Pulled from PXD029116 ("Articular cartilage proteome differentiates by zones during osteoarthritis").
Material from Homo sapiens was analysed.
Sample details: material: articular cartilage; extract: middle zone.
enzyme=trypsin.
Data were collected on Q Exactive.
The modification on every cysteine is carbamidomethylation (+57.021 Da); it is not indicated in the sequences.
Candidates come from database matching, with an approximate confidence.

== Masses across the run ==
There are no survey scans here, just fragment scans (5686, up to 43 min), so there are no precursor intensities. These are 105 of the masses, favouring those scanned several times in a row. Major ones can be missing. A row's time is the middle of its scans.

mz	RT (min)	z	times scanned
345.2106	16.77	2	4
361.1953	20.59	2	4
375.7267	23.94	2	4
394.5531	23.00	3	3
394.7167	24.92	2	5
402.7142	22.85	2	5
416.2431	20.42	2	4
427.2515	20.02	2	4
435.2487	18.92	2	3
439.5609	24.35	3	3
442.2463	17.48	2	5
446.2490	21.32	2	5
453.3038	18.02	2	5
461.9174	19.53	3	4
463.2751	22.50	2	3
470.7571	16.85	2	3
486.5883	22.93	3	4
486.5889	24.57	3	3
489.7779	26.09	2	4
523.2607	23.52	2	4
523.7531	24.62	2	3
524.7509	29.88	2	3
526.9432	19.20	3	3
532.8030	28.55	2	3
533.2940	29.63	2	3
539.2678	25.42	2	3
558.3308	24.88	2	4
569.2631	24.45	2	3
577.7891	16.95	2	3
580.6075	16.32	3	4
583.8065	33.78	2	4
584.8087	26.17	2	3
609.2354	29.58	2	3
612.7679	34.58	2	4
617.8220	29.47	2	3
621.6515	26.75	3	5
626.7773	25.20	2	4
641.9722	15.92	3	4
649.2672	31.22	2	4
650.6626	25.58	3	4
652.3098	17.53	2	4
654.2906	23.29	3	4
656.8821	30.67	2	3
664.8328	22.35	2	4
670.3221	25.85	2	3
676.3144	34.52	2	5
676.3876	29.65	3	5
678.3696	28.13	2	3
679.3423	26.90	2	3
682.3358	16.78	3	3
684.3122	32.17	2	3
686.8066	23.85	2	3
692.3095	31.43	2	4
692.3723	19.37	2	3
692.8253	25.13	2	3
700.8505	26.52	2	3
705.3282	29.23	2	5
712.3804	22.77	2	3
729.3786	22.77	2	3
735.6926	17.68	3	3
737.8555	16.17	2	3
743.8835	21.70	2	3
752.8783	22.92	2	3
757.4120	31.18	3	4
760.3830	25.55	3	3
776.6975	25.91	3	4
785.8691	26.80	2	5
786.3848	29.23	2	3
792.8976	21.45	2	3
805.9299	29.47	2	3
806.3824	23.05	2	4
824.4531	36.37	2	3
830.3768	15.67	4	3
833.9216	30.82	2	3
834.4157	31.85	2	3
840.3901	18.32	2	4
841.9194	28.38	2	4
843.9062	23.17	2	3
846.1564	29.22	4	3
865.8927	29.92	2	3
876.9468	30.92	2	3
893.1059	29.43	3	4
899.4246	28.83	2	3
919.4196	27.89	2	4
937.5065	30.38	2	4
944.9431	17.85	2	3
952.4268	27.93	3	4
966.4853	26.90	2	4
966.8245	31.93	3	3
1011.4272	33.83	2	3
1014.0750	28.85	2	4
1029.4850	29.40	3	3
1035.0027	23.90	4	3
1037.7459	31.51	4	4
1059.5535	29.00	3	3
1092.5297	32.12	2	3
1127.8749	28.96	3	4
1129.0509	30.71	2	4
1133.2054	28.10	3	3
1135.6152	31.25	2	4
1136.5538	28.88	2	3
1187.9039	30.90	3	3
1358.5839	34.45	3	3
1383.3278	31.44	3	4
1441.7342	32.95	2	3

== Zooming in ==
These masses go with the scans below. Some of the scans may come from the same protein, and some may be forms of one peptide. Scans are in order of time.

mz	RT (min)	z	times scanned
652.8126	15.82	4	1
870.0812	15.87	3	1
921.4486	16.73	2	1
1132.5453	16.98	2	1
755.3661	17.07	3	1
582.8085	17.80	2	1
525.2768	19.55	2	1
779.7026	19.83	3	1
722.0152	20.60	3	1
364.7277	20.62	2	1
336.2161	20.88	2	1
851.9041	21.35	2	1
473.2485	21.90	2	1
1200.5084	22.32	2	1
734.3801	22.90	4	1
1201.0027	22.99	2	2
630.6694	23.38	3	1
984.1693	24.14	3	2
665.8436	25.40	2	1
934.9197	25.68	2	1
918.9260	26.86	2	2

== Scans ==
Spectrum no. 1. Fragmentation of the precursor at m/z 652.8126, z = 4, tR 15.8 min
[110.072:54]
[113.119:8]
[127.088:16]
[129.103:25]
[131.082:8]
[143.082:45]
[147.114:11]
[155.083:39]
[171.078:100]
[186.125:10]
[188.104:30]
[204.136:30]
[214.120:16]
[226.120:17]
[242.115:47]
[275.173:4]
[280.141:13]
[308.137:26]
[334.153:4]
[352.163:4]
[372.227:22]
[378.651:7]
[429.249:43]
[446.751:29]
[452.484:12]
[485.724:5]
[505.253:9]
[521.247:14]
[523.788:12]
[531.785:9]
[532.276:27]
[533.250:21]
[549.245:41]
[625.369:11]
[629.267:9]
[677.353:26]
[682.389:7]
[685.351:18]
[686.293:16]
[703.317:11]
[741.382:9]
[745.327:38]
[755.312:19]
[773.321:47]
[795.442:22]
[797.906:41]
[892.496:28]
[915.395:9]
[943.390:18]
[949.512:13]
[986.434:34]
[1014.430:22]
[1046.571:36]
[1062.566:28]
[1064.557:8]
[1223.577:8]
Peak assignments: 147.114 [y(1)], 204.136 [y(2)], 275.173 [y(3)], 372.227 [y(4)], 429.249 [y(5)], 625.369 [y(7)], 682.389 [y(8)], 795.442 [y(9)], 892.496 [y(10)], 446.751 [y(10)(2+)], 949.512 [y(11)], 1046.571 [y(12)], 523.788 [y(12)(2+)], 677.353 [y(15)(2+)], 741.382 [y(17)(2+)], 797.906 [y(18)(2+)], 532.276 [y(18)(3+)], 629.267 [b(6)], 686.293 [b(7)], 773.321 [b(8)], 943.390 [b(10)], 1014.430 [b(11)], 129.103 [y(1)-H2O], 186.125 [y(2)-H2O], 755.312 [b(8)-H2O], 378.651 [b(8)-NH3(2+)], 745.327 [a(8)], 915.395 [a(10)], 986.434 [a(11)], 127.088 [int PG-CO], 143.082 [int P[Oxidation]G-CO], 155.083 [int PG], 171.078 [int P[Oxidation]G], 226.120 [int GPA], 242.115 [int P[Oxidation]GA], 308.137 [int P[Oxidation]GH], 549.245 [int P[Oxidation]GAP[Oxidation]GH], 110.072 [immonium H]
Peptide: GDRGENGSP[Oxidation]GAP[Oxidation]GAP[Oxidation]GHPGPP[Oxidation]GPVGPAGK
Match confidence: low, 55%
Other possibilities: GDRGENGSP[Oxidation]GAP[Oxidation]GAPGHP[Oxidation]GPP[Oxidation]GPVGPAGK, very low, 15%
Same sequence; the site is what is uncertain.

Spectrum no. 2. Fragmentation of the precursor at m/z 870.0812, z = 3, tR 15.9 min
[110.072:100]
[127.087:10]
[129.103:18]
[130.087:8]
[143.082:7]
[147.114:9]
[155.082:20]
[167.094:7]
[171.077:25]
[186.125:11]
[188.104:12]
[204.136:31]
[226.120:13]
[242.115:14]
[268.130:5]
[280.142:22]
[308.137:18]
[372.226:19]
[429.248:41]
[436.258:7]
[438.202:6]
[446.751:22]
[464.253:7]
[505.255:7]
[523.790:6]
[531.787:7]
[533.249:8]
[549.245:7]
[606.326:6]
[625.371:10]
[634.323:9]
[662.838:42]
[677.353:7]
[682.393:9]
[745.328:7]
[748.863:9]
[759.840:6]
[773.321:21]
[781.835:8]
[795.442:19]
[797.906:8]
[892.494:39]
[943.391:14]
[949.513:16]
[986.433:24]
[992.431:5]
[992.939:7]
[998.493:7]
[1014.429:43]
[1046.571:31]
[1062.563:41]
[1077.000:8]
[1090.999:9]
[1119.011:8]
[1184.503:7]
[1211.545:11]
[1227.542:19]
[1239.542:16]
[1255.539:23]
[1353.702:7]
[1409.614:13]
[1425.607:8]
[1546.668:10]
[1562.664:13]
Peak assignments: 147.114 [y(1)], 204.136 [y(2)], 372.226 [y(4)], 429.248 [y(5)], 625.371 [y(7)], 682.393 [y(8)], 795.442 [y(9)], 892.494 [y(10)], 446.751 [y(10)(2+)], 949.513 [y(11)], 1046.571 [y(12)], 523.790 [y(12)(2+)], 1353.702 [y(15)], 677.353 [y(15)(2+)], 797.906 [y(18)(2+)], 773.321 [b(8)], 943.391 [b(10)], 1014.429 [b(11)], 1184.503 [b(13)], 1255.539 [b(14)], 1425.607 [b(16)], 1562.664 [b(17)], 781.835 [b(17)(2+)], 992.431 [b(22)(2+)], 1119.011 [b(25)(2+)], 129.103 [y(1)-H2O], 130.087 [y(1)-NH3], 186.125 [y(2)-H2O], 745.328 [a(8)], 986.433 [a(11)], 1227.542 [a(14)], 127.087 [int PG-CO], 143.082 [int P[Oxidation]G-CO], 155.082 [int PG], 171.077 [int P[Oxidation]G], 226.120 [int GPA], 242.115 [int P[Oxidation]GA], 268.130 [int GPP[Oxidation]], 308.137 [int P[Oxidation]GH], 464.253 [int PP[Oxidation]GPV], 549.245 [int P[Oxidation]GAP[Oxidation]GH], 110.072 [immonium H], 992.939 [b(22)(2+) M+1]
Peptide: GDRGENGSP[Oxidation]GAP[Oxidation]GAP[Oxidation]GHPGPP[Oxidation]GPVGPAGK
Match confidence: low, 60%
Other possibilities: GDRGENGSP[Oxidation]GAP[Oxidation]GAPGHP[Oxidation]GPP[Oxidation]GPVGPAGK, very low, 10%
Same sequence; the site is what is uncertain.

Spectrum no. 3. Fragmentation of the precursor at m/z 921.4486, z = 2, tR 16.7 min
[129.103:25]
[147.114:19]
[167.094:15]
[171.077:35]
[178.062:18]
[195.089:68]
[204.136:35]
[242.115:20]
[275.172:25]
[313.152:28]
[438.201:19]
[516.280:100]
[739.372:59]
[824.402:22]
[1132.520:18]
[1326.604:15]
Peak assignments: 147.114 [y(1)], 204.136 [y(2)], 275.172 [y(3)], 516.280 [y(6)], 739.372 [y(16)(2+)], 824.402 [y(18)(2+)], 195.089 [b(2)], 1326.604 [b(14)], 129.103 [y(1)-H2O], 167.094 [a(2)], 171.077 [int P[Oxidation]G], 242.115 [int P[Oxidation]GA], 313.152 [int P[Oxidation]GAA], 438.201 [int P[Oxidation]GPP[Oxidation]G]
Peptide: GHP[Oxidation]GPP[Oxidation]GPP[Oxidation]GEQGLP[Oxidation]GAAGK
Match confidence: very low, 30%

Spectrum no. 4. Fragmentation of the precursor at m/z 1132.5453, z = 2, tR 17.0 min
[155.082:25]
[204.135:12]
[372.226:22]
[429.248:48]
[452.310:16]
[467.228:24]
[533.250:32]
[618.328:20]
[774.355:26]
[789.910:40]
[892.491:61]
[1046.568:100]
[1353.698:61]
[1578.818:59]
Peak assignments: 204.135 [y(2)], 372.226 [y(4)], 429.248 [y(5)], 892.491 [y(10)], 1046.568 [y(12)], 1353.698 [y(15)], 1578.818 [y(18)], 789.910 [y(18)(2+)], 155.082 [int PG], 467.228 [int P[Oxidation]GAPGA], 533.250 [int PGAP[Oxidation]GH]
Peptide: GENGSP[Oxidation]GAPGAP[Oxidation]GHPGPP[Oxidation]GPVGPAGK
Match confidence: very low, 35%

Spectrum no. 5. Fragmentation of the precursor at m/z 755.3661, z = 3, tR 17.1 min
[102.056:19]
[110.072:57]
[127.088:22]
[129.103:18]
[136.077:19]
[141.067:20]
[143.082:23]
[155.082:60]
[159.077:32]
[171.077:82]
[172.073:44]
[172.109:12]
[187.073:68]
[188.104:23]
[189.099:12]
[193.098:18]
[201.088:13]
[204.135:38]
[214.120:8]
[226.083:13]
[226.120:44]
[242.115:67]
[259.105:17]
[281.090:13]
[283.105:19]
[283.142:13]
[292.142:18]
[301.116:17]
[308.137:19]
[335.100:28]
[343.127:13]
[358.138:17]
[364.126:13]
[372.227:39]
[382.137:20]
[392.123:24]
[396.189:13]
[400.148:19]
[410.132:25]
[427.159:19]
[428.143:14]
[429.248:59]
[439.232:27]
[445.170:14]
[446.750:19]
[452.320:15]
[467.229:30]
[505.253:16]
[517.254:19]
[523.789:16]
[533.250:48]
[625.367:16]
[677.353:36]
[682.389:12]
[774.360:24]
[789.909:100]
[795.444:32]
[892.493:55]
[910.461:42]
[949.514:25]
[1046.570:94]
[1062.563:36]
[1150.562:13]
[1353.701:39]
Peak assignments: 204.135 [y(2)], 372.227 [y(4)], 429.248 [y(5)], 625.367 [y(7)], 682.389 [y(8)], 795.444 [y(9)], 892.493 [y(10)], 446.750 [y(10)(2+)], 949.514 [y(11)], 1046.570 [y(12)], 523.789 [y(12)(2+)], 1353.701 [y(15)], 677.353 [y(15)(2+)], 789.909 [y(18)(2+)], 910.461 [y(21)(2+)], 187.073 [b(2)], 301.116 [b(3)], 358.138 [b(4)], 445.170 [b(5)], 129.103 [y(1)-H2O], 283.105 [b(3)-H2O], 427.159 [b(5)-H2O], 428.143 [b(5)-NH3], 159.077 [a(2)], 127.088 [int PG-CO], 143.082 [int P[Oxidation]G-CO], 155.082 [int PG], 171.077 [int P[Oxidation]G], 172.073 [int NG], 201.088 [int SP[Oxidation]], 226.120 [int GAP], 242.115 [int P[Oxidation]GA], 259.105 [int NGS], 283.142 [int GAPG], 292.142 [int GHP], 308.137 [int P[Oxidation]GH], 396.189 [int P[Oxidation]GAPG], 467.229 [int P[Oxidation]GAPGA], 533.250 [int PGAP[Oxidation]GH], 102.056 [immonium E], 110.072 [immonium H]
Peptide: GENGSP[Oxidation]GAPGAP[Oxidation]GHPGPP[Oxidation]GPVGPAGK
Match confidence: low, 60%
Other possibilities: GENGSP[Oxidation]GAPGAPGHP[Oxidation]GPP[Oxidation]GPVGPAGK, very low, 10%
Same sequence; the site is what is uncertain.

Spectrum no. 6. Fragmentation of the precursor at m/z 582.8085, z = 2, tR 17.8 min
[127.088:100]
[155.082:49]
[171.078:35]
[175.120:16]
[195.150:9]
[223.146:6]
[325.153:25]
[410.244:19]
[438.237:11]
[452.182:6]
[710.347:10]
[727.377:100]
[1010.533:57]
Peak assignments: 175.120 [y(1)], 727.377 [y(7)], 1010.533 [y(10)], 155.082 [b(2)], 325.153 [b(4)], 438.237 [b(5)], 710.347 [y(7)-NH3], 127.088 [a(2)], 410.244 [a(5)], 171.078 [int P[Oxidation]G]
Peptide: GPP[Oxidation]GIP[Oxidation]GP[Oxidation]P[Oxidation]GVR
Match confidence: low, 40%

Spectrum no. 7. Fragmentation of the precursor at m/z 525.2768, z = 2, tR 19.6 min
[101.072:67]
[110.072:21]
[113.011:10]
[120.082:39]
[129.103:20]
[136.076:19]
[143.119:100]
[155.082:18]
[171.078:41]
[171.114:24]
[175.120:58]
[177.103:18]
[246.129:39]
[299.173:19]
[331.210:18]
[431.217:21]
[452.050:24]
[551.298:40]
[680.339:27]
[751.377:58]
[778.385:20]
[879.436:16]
Peak assignments: 175.120 [y(1)], 331.210 [y(3)], 551.298 [y(5)], 680.339 [y(6)], 751.377 [y(7)], 879.436 [y(8)], 171.114 [b(2)], 299.173 [b(3)], 143.119 [a(2)], 101.072 [immonium Q], 136.076 [immonium Y]
Peptide: GLQAQ[Deamidated]GYGVR
Match confidence: high, 99%

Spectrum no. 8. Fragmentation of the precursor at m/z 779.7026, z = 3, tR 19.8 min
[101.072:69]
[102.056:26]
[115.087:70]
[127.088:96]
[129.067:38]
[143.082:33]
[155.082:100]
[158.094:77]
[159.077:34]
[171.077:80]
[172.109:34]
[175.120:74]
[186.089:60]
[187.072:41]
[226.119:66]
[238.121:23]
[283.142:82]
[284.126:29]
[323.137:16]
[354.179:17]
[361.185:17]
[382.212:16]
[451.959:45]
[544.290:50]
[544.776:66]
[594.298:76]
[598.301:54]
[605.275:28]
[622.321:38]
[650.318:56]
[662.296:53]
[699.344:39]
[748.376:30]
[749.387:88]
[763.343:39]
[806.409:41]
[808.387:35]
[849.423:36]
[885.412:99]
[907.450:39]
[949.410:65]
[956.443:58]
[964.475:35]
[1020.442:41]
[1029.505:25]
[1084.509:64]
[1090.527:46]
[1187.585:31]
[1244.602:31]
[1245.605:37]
Peak assignments: 175.120 [y(1)], 361.185 [y(3)], 605.275 [y(5)], 662.296 [y(6)], 763.343 [y(7)], 949.410 [y(9)], 1020.442 [y(10)], 956.443 [y(20)(2+)], 159.077 [b(2)], 808.387 [b(9)], 907.450 [b(10)], 964.475 [b(11)], 158.094 [y(1)-NH3], 323.137 [y(6)-NH3(2+)], 238.121 [b(3)-H2O], 283.142 [int GPQ], 284.126 [int P[Oxidation]GP[Oxidation]], 354.179 [int PQGA], 382.212 [int VGPQ], 101.072 [immonium Q], 102.056 [immonium E]
Peptide: TGPP[Oxidation]GP[Oxidation]P[Oxidation]GVVGPQGAAGETGP[Oxidation]MGER
Match confidence: very low, 35%
Other possibilities: TGPP[Oxidation]GP[Oxidation]P[Oxidation]GVVGPQGAAGETGPM[Oxidation]GER, very low, 30%; TGP[Oxidation]P[Oxidation]GPP[Oxidation]GVVGPQGAAGETGP[Oxidation]MGER, very low, 5%
Same sequence; the site is what is uncertain.

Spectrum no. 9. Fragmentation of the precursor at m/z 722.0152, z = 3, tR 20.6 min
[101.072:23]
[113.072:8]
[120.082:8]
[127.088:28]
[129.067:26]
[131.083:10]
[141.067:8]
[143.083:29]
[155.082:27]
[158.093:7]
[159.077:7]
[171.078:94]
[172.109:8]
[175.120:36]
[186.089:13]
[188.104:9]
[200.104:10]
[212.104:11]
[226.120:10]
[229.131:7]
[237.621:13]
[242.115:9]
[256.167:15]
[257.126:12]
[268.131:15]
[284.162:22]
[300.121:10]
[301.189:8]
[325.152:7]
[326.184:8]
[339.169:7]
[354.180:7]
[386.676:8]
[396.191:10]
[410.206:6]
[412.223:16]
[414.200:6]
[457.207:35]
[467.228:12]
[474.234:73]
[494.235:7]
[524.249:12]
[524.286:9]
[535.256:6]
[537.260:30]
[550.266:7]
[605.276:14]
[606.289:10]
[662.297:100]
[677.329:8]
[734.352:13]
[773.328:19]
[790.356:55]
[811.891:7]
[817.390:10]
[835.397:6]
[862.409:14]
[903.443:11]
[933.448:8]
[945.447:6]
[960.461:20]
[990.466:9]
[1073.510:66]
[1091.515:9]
Peak assignments: 175.120 [y(1)], 474.234 [y(4)], 237.621 [y(4)(2+)], 605.276 [y(5)], 662.297 [y(6)], 790.356 [y(7)], 903.443 [y(8)], 960.461 [y(9)], 1073.510 [y(10)], 537.260 [y(10)(2+)], 129.067 [b(2)], 200.104 [b(3)], 257.126 [b(4)], 354.180 [b(5)], 467.228 [b(6)], 524.249 [b(7)], 734.352 [b(9)], 862.409 [b(11)], 933.448 [b(12)], 990.466 [b(13)], 1091.515 [b(14)], 158.093 [y(1)-NH3], 457.207 [y(4)-NH3], 773.328 [y(7)-NH3], 386.676 [y(7)-H2O(2+)], 811.891 [y(17)-H2O(2+)], 945.447 [y(20)-H2O(2+)], 101.072 [a(2)], 172.109 [a(3)], 229.131 [a(4)], 326.184 [a(5)], 127.088 [int GP-CO], 131.083 [int GT-CO], 141.067 [int GT-H2O], 143.083 [int AA], 155.082 [int GP], 159.077 [int GT], 171.078 [int P[Oxidation]G], 186.089 [int QG], 226.120 [int AGP], 242.115 [int P[Oxidation]GA], 268.131 [int GPP[Oxidation]], 284.162 [int P[Oxidation]GL], 300.121 [int P[Oxidation]GE], 325.152 [int GPP[Oxidation]G], 339.169 [int AGPP[Oxidation]], 410.206 [int PP[Oxidation]GAA], 412.223 [int P[Oxidation]GLQ], 535.256 [int PP[Oxidation]GPP[Oxidation]G]
Peptide: GAAGPP[Oxidation]GPP[Oxidation]GAAGTP[Oxidation]GLQGMP[Oxidation]GER
Match confidence: medium, 70%

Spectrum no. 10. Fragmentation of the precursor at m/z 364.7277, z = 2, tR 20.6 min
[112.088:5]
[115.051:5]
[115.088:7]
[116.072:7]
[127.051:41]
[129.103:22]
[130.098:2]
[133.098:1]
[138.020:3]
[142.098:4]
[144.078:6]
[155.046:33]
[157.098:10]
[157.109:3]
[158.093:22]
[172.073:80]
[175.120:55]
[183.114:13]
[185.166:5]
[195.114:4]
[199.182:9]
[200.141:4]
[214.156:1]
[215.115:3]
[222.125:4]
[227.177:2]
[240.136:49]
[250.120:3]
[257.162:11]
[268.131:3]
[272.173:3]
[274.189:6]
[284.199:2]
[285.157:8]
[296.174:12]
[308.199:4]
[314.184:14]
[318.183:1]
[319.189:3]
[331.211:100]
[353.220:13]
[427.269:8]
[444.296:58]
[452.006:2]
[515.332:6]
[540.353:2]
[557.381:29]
Peak assignments: 175.120 [y(1)], 274.189 [y(2)], 331.211 [y(3)], 444.296 [y(4)], 557.381 [y(5)], 115.051 [b(2)], 172.073 [b(3)], 285.157 [b(4)], 157.109 [y(1)-H2O], 158.093 [y(1)-NH3], 257.162 [y(2)-NH3], 314.184 [y(3)-NH3], 427.269 [y(4)-NH3], 540.353 [y(5)-NH3], 144.078 [a(3)], 129.103 [int GV-CO], 157.098 [int GV], 199.182 [int LL-CO], 227.177 [int LL], 284.199 [int GLL], 112.088 [immonium R-NH3]
Peptide: GGGLLGVR
Match confidence: high, 99%

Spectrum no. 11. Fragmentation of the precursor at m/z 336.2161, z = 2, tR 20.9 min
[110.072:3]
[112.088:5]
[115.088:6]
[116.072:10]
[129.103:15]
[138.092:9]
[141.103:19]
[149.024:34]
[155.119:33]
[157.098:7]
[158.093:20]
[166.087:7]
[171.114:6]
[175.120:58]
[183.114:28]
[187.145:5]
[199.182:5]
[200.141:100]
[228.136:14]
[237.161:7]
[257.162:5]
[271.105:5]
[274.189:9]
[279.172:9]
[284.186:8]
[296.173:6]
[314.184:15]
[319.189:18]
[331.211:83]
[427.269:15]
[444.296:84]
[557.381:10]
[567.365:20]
Compared with scan 10, the neutral mass is about 57.02 Da lighter. Recurring here: scan 10's y(1), y(2), y(3), y(4) and y(5). Shifted by that mass: that scan's b(4) to 228.136 (b(3) here).
Peak assignments: 175.120 [y(1)], 274.189 [y(2)], 331.211 [y(3)], 444.296 [y(4)], 557.381 [y(5)], 228.136 [b(3)], 158.093 [y(1)-NH3], 257.162 [y(2)-NH3], 314.184 [y(3)-NH3], 427.269 [y(4)-NH3], 200.141 [a(3)], 129.103 [int GV-CO], 157.098 [int GV], 171.114 [int GL], 112.088 [immonium R-NH3]
Peptide: GGLLGVR
Match confidence: high, 99%

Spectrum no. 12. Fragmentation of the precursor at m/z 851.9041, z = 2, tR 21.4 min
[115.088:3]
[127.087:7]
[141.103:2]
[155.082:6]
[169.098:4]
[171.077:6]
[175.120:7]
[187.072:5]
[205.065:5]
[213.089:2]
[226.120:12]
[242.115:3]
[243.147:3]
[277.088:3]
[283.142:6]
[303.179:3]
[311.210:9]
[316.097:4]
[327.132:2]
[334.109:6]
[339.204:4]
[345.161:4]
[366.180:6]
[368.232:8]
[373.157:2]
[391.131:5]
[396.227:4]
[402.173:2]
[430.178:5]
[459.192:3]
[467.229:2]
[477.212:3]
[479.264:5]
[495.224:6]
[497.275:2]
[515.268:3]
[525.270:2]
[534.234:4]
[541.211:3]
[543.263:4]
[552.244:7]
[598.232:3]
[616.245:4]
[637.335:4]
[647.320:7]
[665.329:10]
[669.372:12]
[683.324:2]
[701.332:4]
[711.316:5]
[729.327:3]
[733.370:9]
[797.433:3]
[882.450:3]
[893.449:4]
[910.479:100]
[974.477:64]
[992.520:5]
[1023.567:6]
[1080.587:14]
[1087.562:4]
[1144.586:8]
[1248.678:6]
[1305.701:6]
Peak assignments: 175.120 [y(1)], 303.179 [y(3)], 733.370 [y(7)], 974.477 [y(10)], 1087.562 [y(11)], 1144.586 [y(12)], 187.072 [b(2)], 334.109 [b(3)], 391.131 [b(4)], 616.245 [b(7)], 729.327 [b(8)], 669.372 [y(7)-CH4SO], 797.433 [y(9)-CH4SO], 910.479 [y(10)-CH4SO], 1023.567 [y(11)-CH4SO], 1080.587 [y(12)-CH4SO], 1248.678 [y(14)-CH4SO], 1305.701 [y(15)-CH4SO], 316.097 [b(3)-H2O], 327.132 [b(4)-CH4SO], 495.224 [b(6)-CH4SO], 541.211 [b(6)-H2O], 552.244 [b(7)-CH4SO], 598.232 [b(7)-H2O], 665.329 [b(8)-CH4SO], 711.316 [b(8)-H2O], 701.332 [a(8)], 226.120 [int GPA], 242.115 [int P[Oxidation]GA], 283.142 [int GPAG], 339.204 [int PAGI], 373.157 [int M[Oxidation]GPA], 525.270 [int P[Oxidation]GAP[Oxidation]GL]
Peptide: GEM[Oxidation]GPAGIP[Oxidation]GAP[Oxidation]GLM[Oxidation]GAR
Match confidence: low, 40%

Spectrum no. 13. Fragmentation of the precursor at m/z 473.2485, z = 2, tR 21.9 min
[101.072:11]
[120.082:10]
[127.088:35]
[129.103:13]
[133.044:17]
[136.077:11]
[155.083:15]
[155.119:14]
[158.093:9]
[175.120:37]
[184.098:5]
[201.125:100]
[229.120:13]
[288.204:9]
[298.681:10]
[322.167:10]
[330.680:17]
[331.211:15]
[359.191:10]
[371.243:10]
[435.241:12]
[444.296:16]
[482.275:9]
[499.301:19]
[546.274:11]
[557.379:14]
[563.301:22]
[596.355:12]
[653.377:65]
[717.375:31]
Peak assignments: 175.120 [y(1)], 288.204 [y(2)], 435.241 [y(3)], 563.301 [y(4)], 330.680 [y(5)(2+)], 717.375 [y(6)], 359.191 [y(6)(2+)], 229.120 [b(2)], 158.093 [y(1)-NH3], 371.243 [y(3)-CH4SO], 499.301 [y(4)-CH4SO], 546.274 [y(4)-NH3], 596.355 [y(5)-CH4SO], 298.681 [y(5)-CH4SO(2+)], 322.167 [y(5)-NH3(2+)], 653.377 [y(6)-CH4SO], 201.125 [a(2)], 127.088 [int GP-CO], 155.083 [int GP], 101.072 [immonium Q]
Peptide: DLGPQM[Oxidation]LR
Match confidence: high, 98%

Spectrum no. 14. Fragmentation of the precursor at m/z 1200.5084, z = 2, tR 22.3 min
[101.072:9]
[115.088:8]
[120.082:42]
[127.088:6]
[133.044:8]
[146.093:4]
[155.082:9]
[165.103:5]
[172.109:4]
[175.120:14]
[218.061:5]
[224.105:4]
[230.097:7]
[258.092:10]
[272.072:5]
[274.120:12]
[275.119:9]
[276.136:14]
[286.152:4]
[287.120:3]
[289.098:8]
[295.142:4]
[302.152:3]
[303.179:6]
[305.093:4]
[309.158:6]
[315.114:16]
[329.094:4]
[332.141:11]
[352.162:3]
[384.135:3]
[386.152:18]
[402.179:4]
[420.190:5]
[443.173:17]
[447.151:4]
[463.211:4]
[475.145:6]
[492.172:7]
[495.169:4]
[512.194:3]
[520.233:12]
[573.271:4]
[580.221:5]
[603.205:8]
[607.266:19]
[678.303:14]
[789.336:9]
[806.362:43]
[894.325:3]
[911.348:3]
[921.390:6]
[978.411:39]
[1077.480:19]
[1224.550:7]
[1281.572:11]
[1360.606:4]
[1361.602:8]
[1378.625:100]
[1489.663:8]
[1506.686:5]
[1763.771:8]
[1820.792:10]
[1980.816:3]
Peak assignments: 175.120 [y(1)], 303.179 [y(2)], 463.211 [y(3)], 520.233 [y(4)], 607.266 [y(5)], 678.303 [y(6)], 806.362 [y(7)], 921.390 [y(8)], 978.411 [y(9)], 1077.480 [y(10)], 1224.550 [y(11)], 1281.572 [y(12)], 1378.625 [y(13)], 1506.686 [y(14)], 1763.771 [y(16)], 1820.792 [y(17)], 1980.816 [y(18)], 420.190 [b(4)], 580.221 [b(5)], 894.325 [b(8)], 286.152 [y(2)-NH3], 789.336 [y(7)-NH3], 1360.606 [y(13)-H2O], 1361.602 [y(13)-NH3], 1489.663 [y(14)-NH3], 274.120 [b(3)-H2O], 402.179 [b(4)-H2O], 127.088 [int GP-CO], 155.082 [int GP], 218.061 [int CG], 230.097 [int PC-CO], 258.092 [int PC], 276.136 [int FQ], 289.098 [int QC], 302.152 [int PGF], 305.093 [int SGC], 315.114 [int CGP], 386.152 [int PCQ], 443.173 [int QCGP], 475.145 [int CGPC], 573.271 [int PGFVGD], 101.072 [immonium Q], 120.082 [immonium F], 133.044 [immonium C(cam)]
Peptide: GSFQCGPCQPGFVGDQASGCQR
Match confidence: high, 99%

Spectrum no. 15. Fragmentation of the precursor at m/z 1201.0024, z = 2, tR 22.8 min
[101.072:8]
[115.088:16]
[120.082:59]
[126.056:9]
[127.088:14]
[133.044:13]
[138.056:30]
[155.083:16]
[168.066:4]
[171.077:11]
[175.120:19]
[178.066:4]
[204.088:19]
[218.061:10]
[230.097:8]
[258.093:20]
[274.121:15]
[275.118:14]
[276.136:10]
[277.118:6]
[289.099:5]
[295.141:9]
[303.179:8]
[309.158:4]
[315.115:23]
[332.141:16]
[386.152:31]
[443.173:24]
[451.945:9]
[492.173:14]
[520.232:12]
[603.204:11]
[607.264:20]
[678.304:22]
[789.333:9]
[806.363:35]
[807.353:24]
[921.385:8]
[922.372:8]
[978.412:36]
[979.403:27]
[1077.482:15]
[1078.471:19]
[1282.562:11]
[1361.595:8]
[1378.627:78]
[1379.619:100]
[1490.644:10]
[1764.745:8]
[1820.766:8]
Peak assignments: 175.120 [y(1)], 303.179 [y(2)], 520.232 [y(4)], 607.264 [y(5)], 678.304 [y(6)], 806.363 [y(7)], 921.385 [y(8)], 978.412 [y(9)], 1077.482 [y(10)], 1378.627 [y(13)], 1764.745 [y(16)], 789.333 [y(7)-NH3], 1361.595 [y(13)-NH3], 1490.644 [y(14)-NH3], 274.121 [b(3)-H2O], 315.115 [int CGP], 443.173 [int QCGP], 101.072 [immonium Q], 120.082 [immonium F], 133.044 [immonium C(cam)], 1379.619 [y(13) M+1]
Peptide: GSFQCGPCQ[Deamidated]PGFVGDQASGCQR
Match confidence: low, 40%
Other possibilities: GSFQCGPCQPGFVGDQ[Deamidated]ASGCQR, very low, 15%; GSFQ[Deamidated]CGPCQPGFVGDQASGCQR, very low, 5%
Same sequence; the site is what is uncertain.

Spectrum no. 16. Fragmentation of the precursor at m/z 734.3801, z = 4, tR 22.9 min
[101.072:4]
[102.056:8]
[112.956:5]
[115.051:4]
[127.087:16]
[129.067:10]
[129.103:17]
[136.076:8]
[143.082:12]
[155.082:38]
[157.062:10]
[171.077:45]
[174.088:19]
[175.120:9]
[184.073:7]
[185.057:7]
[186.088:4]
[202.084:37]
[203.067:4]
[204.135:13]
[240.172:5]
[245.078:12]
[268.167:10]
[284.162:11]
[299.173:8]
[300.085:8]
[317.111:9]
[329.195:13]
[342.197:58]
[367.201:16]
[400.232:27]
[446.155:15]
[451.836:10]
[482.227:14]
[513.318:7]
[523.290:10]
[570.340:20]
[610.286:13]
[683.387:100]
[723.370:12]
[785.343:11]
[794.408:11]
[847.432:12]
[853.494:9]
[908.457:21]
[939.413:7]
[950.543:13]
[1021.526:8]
Peak assignments: 175.120 [y(1)], 329.195 [y(3)], 400.232 [y(4)], 513.318 [y(5)], 570.340 [y(6)], 683.387 [y(7)], 342.197 [y(7)(2+)], 853.494 [y(9)], 950.543 [y(10)], 155.082 [b(2)], 523.290 [b(6)], 847.432 [b(10)], 127.087 [a(2)], 115.051 [int GG], 129.067 [int AG], 143.082 [int P[Oxidation]G-CO], 171.077 [int P[Oxidation]G], 186.088 [int GQ], 268.167 [int GPI], 284.162 [int GLP[Oxidation]], 299.173 [int GIAG], 101.072 [immonium Q], 102.056 [immonium E]
Peptide: GPTGPIGPP[Oxidation]GPAGQP[Oxidation]GDKGEGGAPGLP[Oxidation]GIAGPR
Match confidence: very low, 30%

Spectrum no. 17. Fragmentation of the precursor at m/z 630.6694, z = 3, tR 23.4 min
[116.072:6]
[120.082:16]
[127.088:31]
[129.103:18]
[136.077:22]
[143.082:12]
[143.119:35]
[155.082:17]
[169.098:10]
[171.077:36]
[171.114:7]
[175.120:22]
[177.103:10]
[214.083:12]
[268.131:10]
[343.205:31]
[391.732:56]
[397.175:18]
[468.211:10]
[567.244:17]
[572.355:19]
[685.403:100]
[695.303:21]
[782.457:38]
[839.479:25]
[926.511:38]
Peak assignments: 175.120 [y(1)], 572.355 [y(6)], 685.403 [y(7)], 343.205 [y(7)(2+)], 782.457 [y(8)], 391.732 [y(8)(2+)], 839.479 [y(9)], 926.511 [y(10)], 171.114 [b(2)], 143.119 [a(2)], 127.088 [int GP-CO], 143.082 [int P[Oxidation]G-CO], 155.082 [int GP], 171.077 [int P[Oxidation]G], 268.131 [int P[Oxidation]GP], 397.175 [int PP[Oxidation]GE], 468.211 [int PP[Oxidation]GEA], 567.244 [int P[Oxidation]GPP[Oxidation]GE]
Peptide: GLP[Oxidation]GPP[Oxidation]GEAGVSGPP[Oxidation]GGIGLR
Match confidence: very low, 35%

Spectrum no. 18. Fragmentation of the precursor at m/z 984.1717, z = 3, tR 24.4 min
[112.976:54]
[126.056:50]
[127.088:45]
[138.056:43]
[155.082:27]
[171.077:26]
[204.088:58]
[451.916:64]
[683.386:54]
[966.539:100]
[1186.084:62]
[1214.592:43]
Peak assignments: 683.386 [y(7)], 966.539 [y(10)], 1186.084 [y(26)(2+)], 1214.592 [y(27)(2+)], 155.082 [b(2)], 127.088 [a(2)], 171.077 [int P[Oxidation]G]
Peptide: GPTGPIGPP[Oxidation]GPAGQP[Oxidation]GDKGEGGAP[Oxidation]GLP[Oxidation]GIAGPR
Match confidence: very low, 30%

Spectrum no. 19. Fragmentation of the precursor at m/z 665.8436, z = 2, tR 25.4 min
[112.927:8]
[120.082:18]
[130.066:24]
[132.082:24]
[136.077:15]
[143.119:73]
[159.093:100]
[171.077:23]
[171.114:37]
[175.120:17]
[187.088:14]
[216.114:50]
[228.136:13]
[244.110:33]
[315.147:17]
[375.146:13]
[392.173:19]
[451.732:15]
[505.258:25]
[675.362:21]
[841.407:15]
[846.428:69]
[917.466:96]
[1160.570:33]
Peak assignments: 175.120 [y(1)], 392.173 [y(3)], 505.258 [y(4)], 675.362 [y(6)], 846.428 [y(8)], 917.466 [y(9)], 1160.570 [y(11)], 171.114 [b(2)], 228.136 [b(3)], 375.146 [y(3)-NH3], 143.119 [a(2)], 216.114 [int GW-CO], 244.110 [int GW], 315.147 [int GWA], 159.093 [immonium W]
Peptide: AVGWAGNGILCGR
Match confidence: high, 99%

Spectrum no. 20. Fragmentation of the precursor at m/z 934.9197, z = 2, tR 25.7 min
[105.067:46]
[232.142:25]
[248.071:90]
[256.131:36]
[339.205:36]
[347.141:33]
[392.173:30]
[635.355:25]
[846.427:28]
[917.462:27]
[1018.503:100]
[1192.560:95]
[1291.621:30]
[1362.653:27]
Compared with scan 19, this peptide measures about 538.15 Da heavier. The peaks in common include scan 19's y(3), y(8) and y(9).
Peak assignments: 232.142 [y(2)], 392.173 [y(3)], 846.427 [y(8)], 917.462 [y(9)], 1192.560 [y(11)], 1291.621 [y(12)], 1362.653 [y(13)], 248.071 [b(2)], 347.141 [b(3)]
Peptide: SCVCAVGW[Dioxidation]AGNGILCGR
Match confidence: fairly high, 90%

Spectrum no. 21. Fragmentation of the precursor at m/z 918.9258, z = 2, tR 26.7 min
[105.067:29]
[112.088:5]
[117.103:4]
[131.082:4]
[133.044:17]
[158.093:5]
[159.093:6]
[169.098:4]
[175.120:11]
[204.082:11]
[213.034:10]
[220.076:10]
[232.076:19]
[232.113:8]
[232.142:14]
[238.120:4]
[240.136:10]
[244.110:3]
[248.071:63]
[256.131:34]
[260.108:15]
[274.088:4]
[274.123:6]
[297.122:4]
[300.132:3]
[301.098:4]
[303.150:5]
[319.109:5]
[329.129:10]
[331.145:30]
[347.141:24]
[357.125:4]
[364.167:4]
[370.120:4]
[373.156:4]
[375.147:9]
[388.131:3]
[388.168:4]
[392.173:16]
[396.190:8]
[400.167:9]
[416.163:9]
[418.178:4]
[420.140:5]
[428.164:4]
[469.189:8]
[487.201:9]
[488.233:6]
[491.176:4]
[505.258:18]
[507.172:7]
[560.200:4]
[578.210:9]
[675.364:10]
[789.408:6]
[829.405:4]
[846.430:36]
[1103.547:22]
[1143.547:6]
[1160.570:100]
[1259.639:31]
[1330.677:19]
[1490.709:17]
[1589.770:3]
Against scan 20, the neutral mass is about 31.99 Da lighter. Recurring here: that scan's b(2), b(3), y(2), y(3) and y(8). Moved by the same mass: that scan's y(11) to 1160.570, y(12) to 1259.639, y(13) to 1330.677.
Peak assignments: 175.120 [y(1)], 232.142 [y(2)], 392.173 [y(3)], 505.258 [y(4)], 675.364 [y(6)], 789.408 [y(7)], 846.430 [y(8)], 1103.547 [y(10)], 1160.570 [y(11)], 1259.639 [y(12)], 1330.677 [y(13)], 1490.709 [y(14)], 1589.770 [y(15)], 248.071 [b(2)], 347.141 [b(3)], 507.172 [b(4)], 578.210 [b(5)], 158.093 [y(1)-NH3], 375.147 [y(3)-NH3], 488.233 [y(4)-NH3], 829.405 [y(8)-NH3], 1143.547 [y(11)-NH3], 329.129 [b(3)-H2O], 560.200 [b(5)-H2O], 220.076 [a(2)], 204.082 [int CA-CO], 232.076 [int CA], 232.113 [int CV-CO], 244.110 [int GW], 260.108 [int CV], 274.123 [int LC], 300.132 [int AGNG], 331.145 [int VCA], 388.168 [int CAVG], 420.140 [int CVC], 491.176 [int CVCA], 112.088 [immonium R-NH3], 133.044 [immonium C(cam)], 159.093 [immonium W]
Peptide: SCVCAVGWAGNGILCGR
Match confidence: high, 99%

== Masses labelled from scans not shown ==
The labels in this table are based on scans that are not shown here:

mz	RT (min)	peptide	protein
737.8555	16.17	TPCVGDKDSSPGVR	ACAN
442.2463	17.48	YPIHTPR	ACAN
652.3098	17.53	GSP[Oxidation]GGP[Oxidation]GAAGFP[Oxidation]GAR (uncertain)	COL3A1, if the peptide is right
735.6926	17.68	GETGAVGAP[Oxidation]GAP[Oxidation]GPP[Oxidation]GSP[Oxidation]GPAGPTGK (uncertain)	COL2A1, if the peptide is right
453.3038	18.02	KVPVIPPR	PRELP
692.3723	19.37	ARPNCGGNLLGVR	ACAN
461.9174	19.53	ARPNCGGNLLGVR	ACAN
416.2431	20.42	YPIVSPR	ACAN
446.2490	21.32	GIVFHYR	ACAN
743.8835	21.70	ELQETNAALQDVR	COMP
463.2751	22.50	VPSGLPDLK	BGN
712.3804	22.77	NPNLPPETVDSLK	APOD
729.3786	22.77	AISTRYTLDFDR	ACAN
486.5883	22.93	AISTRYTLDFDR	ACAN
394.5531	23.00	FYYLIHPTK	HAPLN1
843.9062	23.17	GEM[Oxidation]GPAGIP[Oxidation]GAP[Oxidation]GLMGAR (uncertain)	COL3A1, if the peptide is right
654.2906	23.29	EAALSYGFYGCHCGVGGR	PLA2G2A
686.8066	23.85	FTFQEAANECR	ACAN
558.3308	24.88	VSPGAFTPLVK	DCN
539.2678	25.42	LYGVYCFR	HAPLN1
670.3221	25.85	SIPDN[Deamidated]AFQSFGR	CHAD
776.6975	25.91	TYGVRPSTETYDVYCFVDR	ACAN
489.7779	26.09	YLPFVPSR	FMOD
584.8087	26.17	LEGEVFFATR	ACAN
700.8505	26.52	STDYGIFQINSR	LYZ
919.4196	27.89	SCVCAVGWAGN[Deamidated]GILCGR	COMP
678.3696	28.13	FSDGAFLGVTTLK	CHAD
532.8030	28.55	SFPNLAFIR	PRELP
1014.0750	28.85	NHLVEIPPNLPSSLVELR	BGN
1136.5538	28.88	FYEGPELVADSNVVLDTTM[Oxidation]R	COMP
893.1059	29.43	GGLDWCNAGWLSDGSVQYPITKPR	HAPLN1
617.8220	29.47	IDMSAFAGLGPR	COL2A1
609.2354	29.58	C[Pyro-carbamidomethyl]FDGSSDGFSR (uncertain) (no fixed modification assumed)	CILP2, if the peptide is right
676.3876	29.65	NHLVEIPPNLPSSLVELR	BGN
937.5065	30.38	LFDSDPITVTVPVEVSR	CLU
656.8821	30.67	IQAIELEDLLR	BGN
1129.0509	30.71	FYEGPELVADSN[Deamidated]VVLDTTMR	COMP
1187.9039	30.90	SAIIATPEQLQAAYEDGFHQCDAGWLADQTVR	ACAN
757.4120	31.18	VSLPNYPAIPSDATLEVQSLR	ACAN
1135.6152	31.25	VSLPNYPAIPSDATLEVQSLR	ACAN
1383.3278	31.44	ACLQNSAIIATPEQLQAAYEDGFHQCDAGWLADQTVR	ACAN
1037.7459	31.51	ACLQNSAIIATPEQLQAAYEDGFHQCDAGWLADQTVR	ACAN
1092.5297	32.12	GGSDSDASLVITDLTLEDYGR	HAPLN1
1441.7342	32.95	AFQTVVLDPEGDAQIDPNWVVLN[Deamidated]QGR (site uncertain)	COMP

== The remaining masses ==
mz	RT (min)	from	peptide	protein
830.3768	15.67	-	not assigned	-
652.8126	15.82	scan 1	GDRGENGSP[Oxidation]GAP[Oxidation]GAP[Oxidation]GHPGPP[Oxidation]GPVGPAGK (uncertain)	COL3A1, if the peptide is right
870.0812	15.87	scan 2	GDRGENGSP[Oxidation]GAP[Oxidation]GAP[Oxidation]GHPGPP[Oxidation]GPVGPAGK (uncertain)	COL3A1, if the peptide is right
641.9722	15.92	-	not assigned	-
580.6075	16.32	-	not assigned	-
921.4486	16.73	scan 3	GHP[Oxidation]GPP[Oxidation]GPP[Oxidation]GEQGLP[Oxidation]GAAGK (only a guess)	COL11A1, if the peptide is right
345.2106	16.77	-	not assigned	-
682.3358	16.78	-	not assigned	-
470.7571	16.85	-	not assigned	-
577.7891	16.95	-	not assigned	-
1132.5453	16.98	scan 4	GENGSP[Oxidation]GAPGAP[Oxidation]GHPGPP[Oxidation]GPVGPAGK (only a guess)	COL3A1, if the peptide is right
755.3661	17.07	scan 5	GENGSP[Oxidation]GAPGAP[Oxidation]GHPGPP[Oxidation]GPVGPAGK (uncertain)	COL3A1, if the peptide is right
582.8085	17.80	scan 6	GPP[Oxidation]GIP[Oxidation]GP[Oxidation]P[Oxidation]GVR (only a guess)	COL11A2, if the peptide is right
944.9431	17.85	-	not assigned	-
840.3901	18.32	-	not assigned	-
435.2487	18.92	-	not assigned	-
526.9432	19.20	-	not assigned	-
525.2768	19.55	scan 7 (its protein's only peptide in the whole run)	GLQAQ[Deamidated]GYGVR	TNFSF13 (or a close relative) (rests on one peptide)
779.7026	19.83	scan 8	TGPP[Oxidation]GP[Oxidation]P[Oxidation]GVVGPQGAAGETGP[Oxidation]MGER (only a guess)	COL11A2, if the peptide is right
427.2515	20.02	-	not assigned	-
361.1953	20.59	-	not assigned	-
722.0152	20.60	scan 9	GAAGPP[Oxidation]GPP[Oxidation]GAAGTP[Oxidation]GLQGMP[Oxidation]GER (uncertain)	COL3A1, if the peptide is right
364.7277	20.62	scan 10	GGGLLGVR	VCAN
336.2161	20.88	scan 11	GGLLGVR	VCAN
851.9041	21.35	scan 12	GEM[Oxidation]GPAGIP[Oxidation]GAP[Oxidation]GLM[Oxidation]GAR (only a guess)	COL3A1, if the peptide is right
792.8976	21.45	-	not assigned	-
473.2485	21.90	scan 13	DLGPQM[Oxidation]LR	COMP
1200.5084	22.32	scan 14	GSFQCGPCQPGFVGDQASGCQR	COMP
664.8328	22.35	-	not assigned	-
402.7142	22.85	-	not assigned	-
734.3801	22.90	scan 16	GPTGPIGPP[Oxidation]GPAGQP[Oxidation]GDKGEGGAPGLP[Oxidation]GIAGPR (only a guess)	COL3A1, if the peptide is right
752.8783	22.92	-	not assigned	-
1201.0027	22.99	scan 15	GSFQCGPCQ[Deamidated]PGFVGDQASGCQR (only a guess)	COMP, if the peptide is right
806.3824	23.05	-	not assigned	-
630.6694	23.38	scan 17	GLP[Oxidation]GPP[Oxidation]GEAGVSGPP[Oxidation]GGIGLR (only a guess)	COL9A3, if the peptide is right
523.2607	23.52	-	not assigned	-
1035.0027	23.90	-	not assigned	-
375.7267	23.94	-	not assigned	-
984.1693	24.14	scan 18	GPTGPIGPP[Oxidation]GPAGQP[Oxidation]GDKGEGGAP[Oxidation]GLP[Oxidation]GIAGPR (only a guess)	COL3A1, if the peptide is right
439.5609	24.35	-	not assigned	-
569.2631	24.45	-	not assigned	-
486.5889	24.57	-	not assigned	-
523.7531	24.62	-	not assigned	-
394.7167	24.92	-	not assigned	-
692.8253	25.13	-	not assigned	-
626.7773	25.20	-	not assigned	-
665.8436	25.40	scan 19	AVGWAGNGILCGR	COMP
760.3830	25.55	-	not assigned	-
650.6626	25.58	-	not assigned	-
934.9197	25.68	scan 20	SCVCAVGW[Dioxidation]AGNGILCGR	COMP
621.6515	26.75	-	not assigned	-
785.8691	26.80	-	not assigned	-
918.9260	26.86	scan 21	SCVCAVGWAGNGILCGR	COMP
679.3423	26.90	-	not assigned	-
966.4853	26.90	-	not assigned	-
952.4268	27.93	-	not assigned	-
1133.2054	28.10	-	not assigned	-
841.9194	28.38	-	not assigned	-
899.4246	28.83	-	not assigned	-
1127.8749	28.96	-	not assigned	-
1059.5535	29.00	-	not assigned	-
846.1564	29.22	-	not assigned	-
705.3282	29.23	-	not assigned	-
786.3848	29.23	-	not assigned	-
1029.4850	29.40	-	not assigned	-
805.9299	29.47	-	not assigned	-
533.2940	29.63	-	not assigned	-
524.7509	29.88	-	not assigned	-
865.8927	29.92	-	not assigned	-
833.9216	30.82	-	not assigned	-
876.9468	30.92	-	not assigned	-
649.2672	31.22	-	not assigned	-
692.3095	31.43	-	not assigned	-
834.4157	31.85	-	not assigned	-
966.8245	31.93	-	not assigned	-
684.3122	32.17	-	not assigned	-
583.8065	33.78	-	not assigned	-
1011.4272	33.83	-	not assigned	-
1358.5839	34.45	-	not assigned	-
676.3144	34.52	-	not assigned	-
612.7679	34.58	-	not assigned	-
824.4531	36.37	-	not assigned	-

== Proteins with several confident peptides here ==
- Scans 10 and 11: 2 peptides of Versican core protein (VCAN, P13611). These scans cover residues 316-323 of its 3396 residues.
- Scans 13, 14, 19, 20 and 21: 4 peptides of Cartilage oligomeric matrix protein (COMP, P49747). These scans cover residues 29-36, 202-223 and 252-268 of its 757 residues. Scan 15 may belong here too.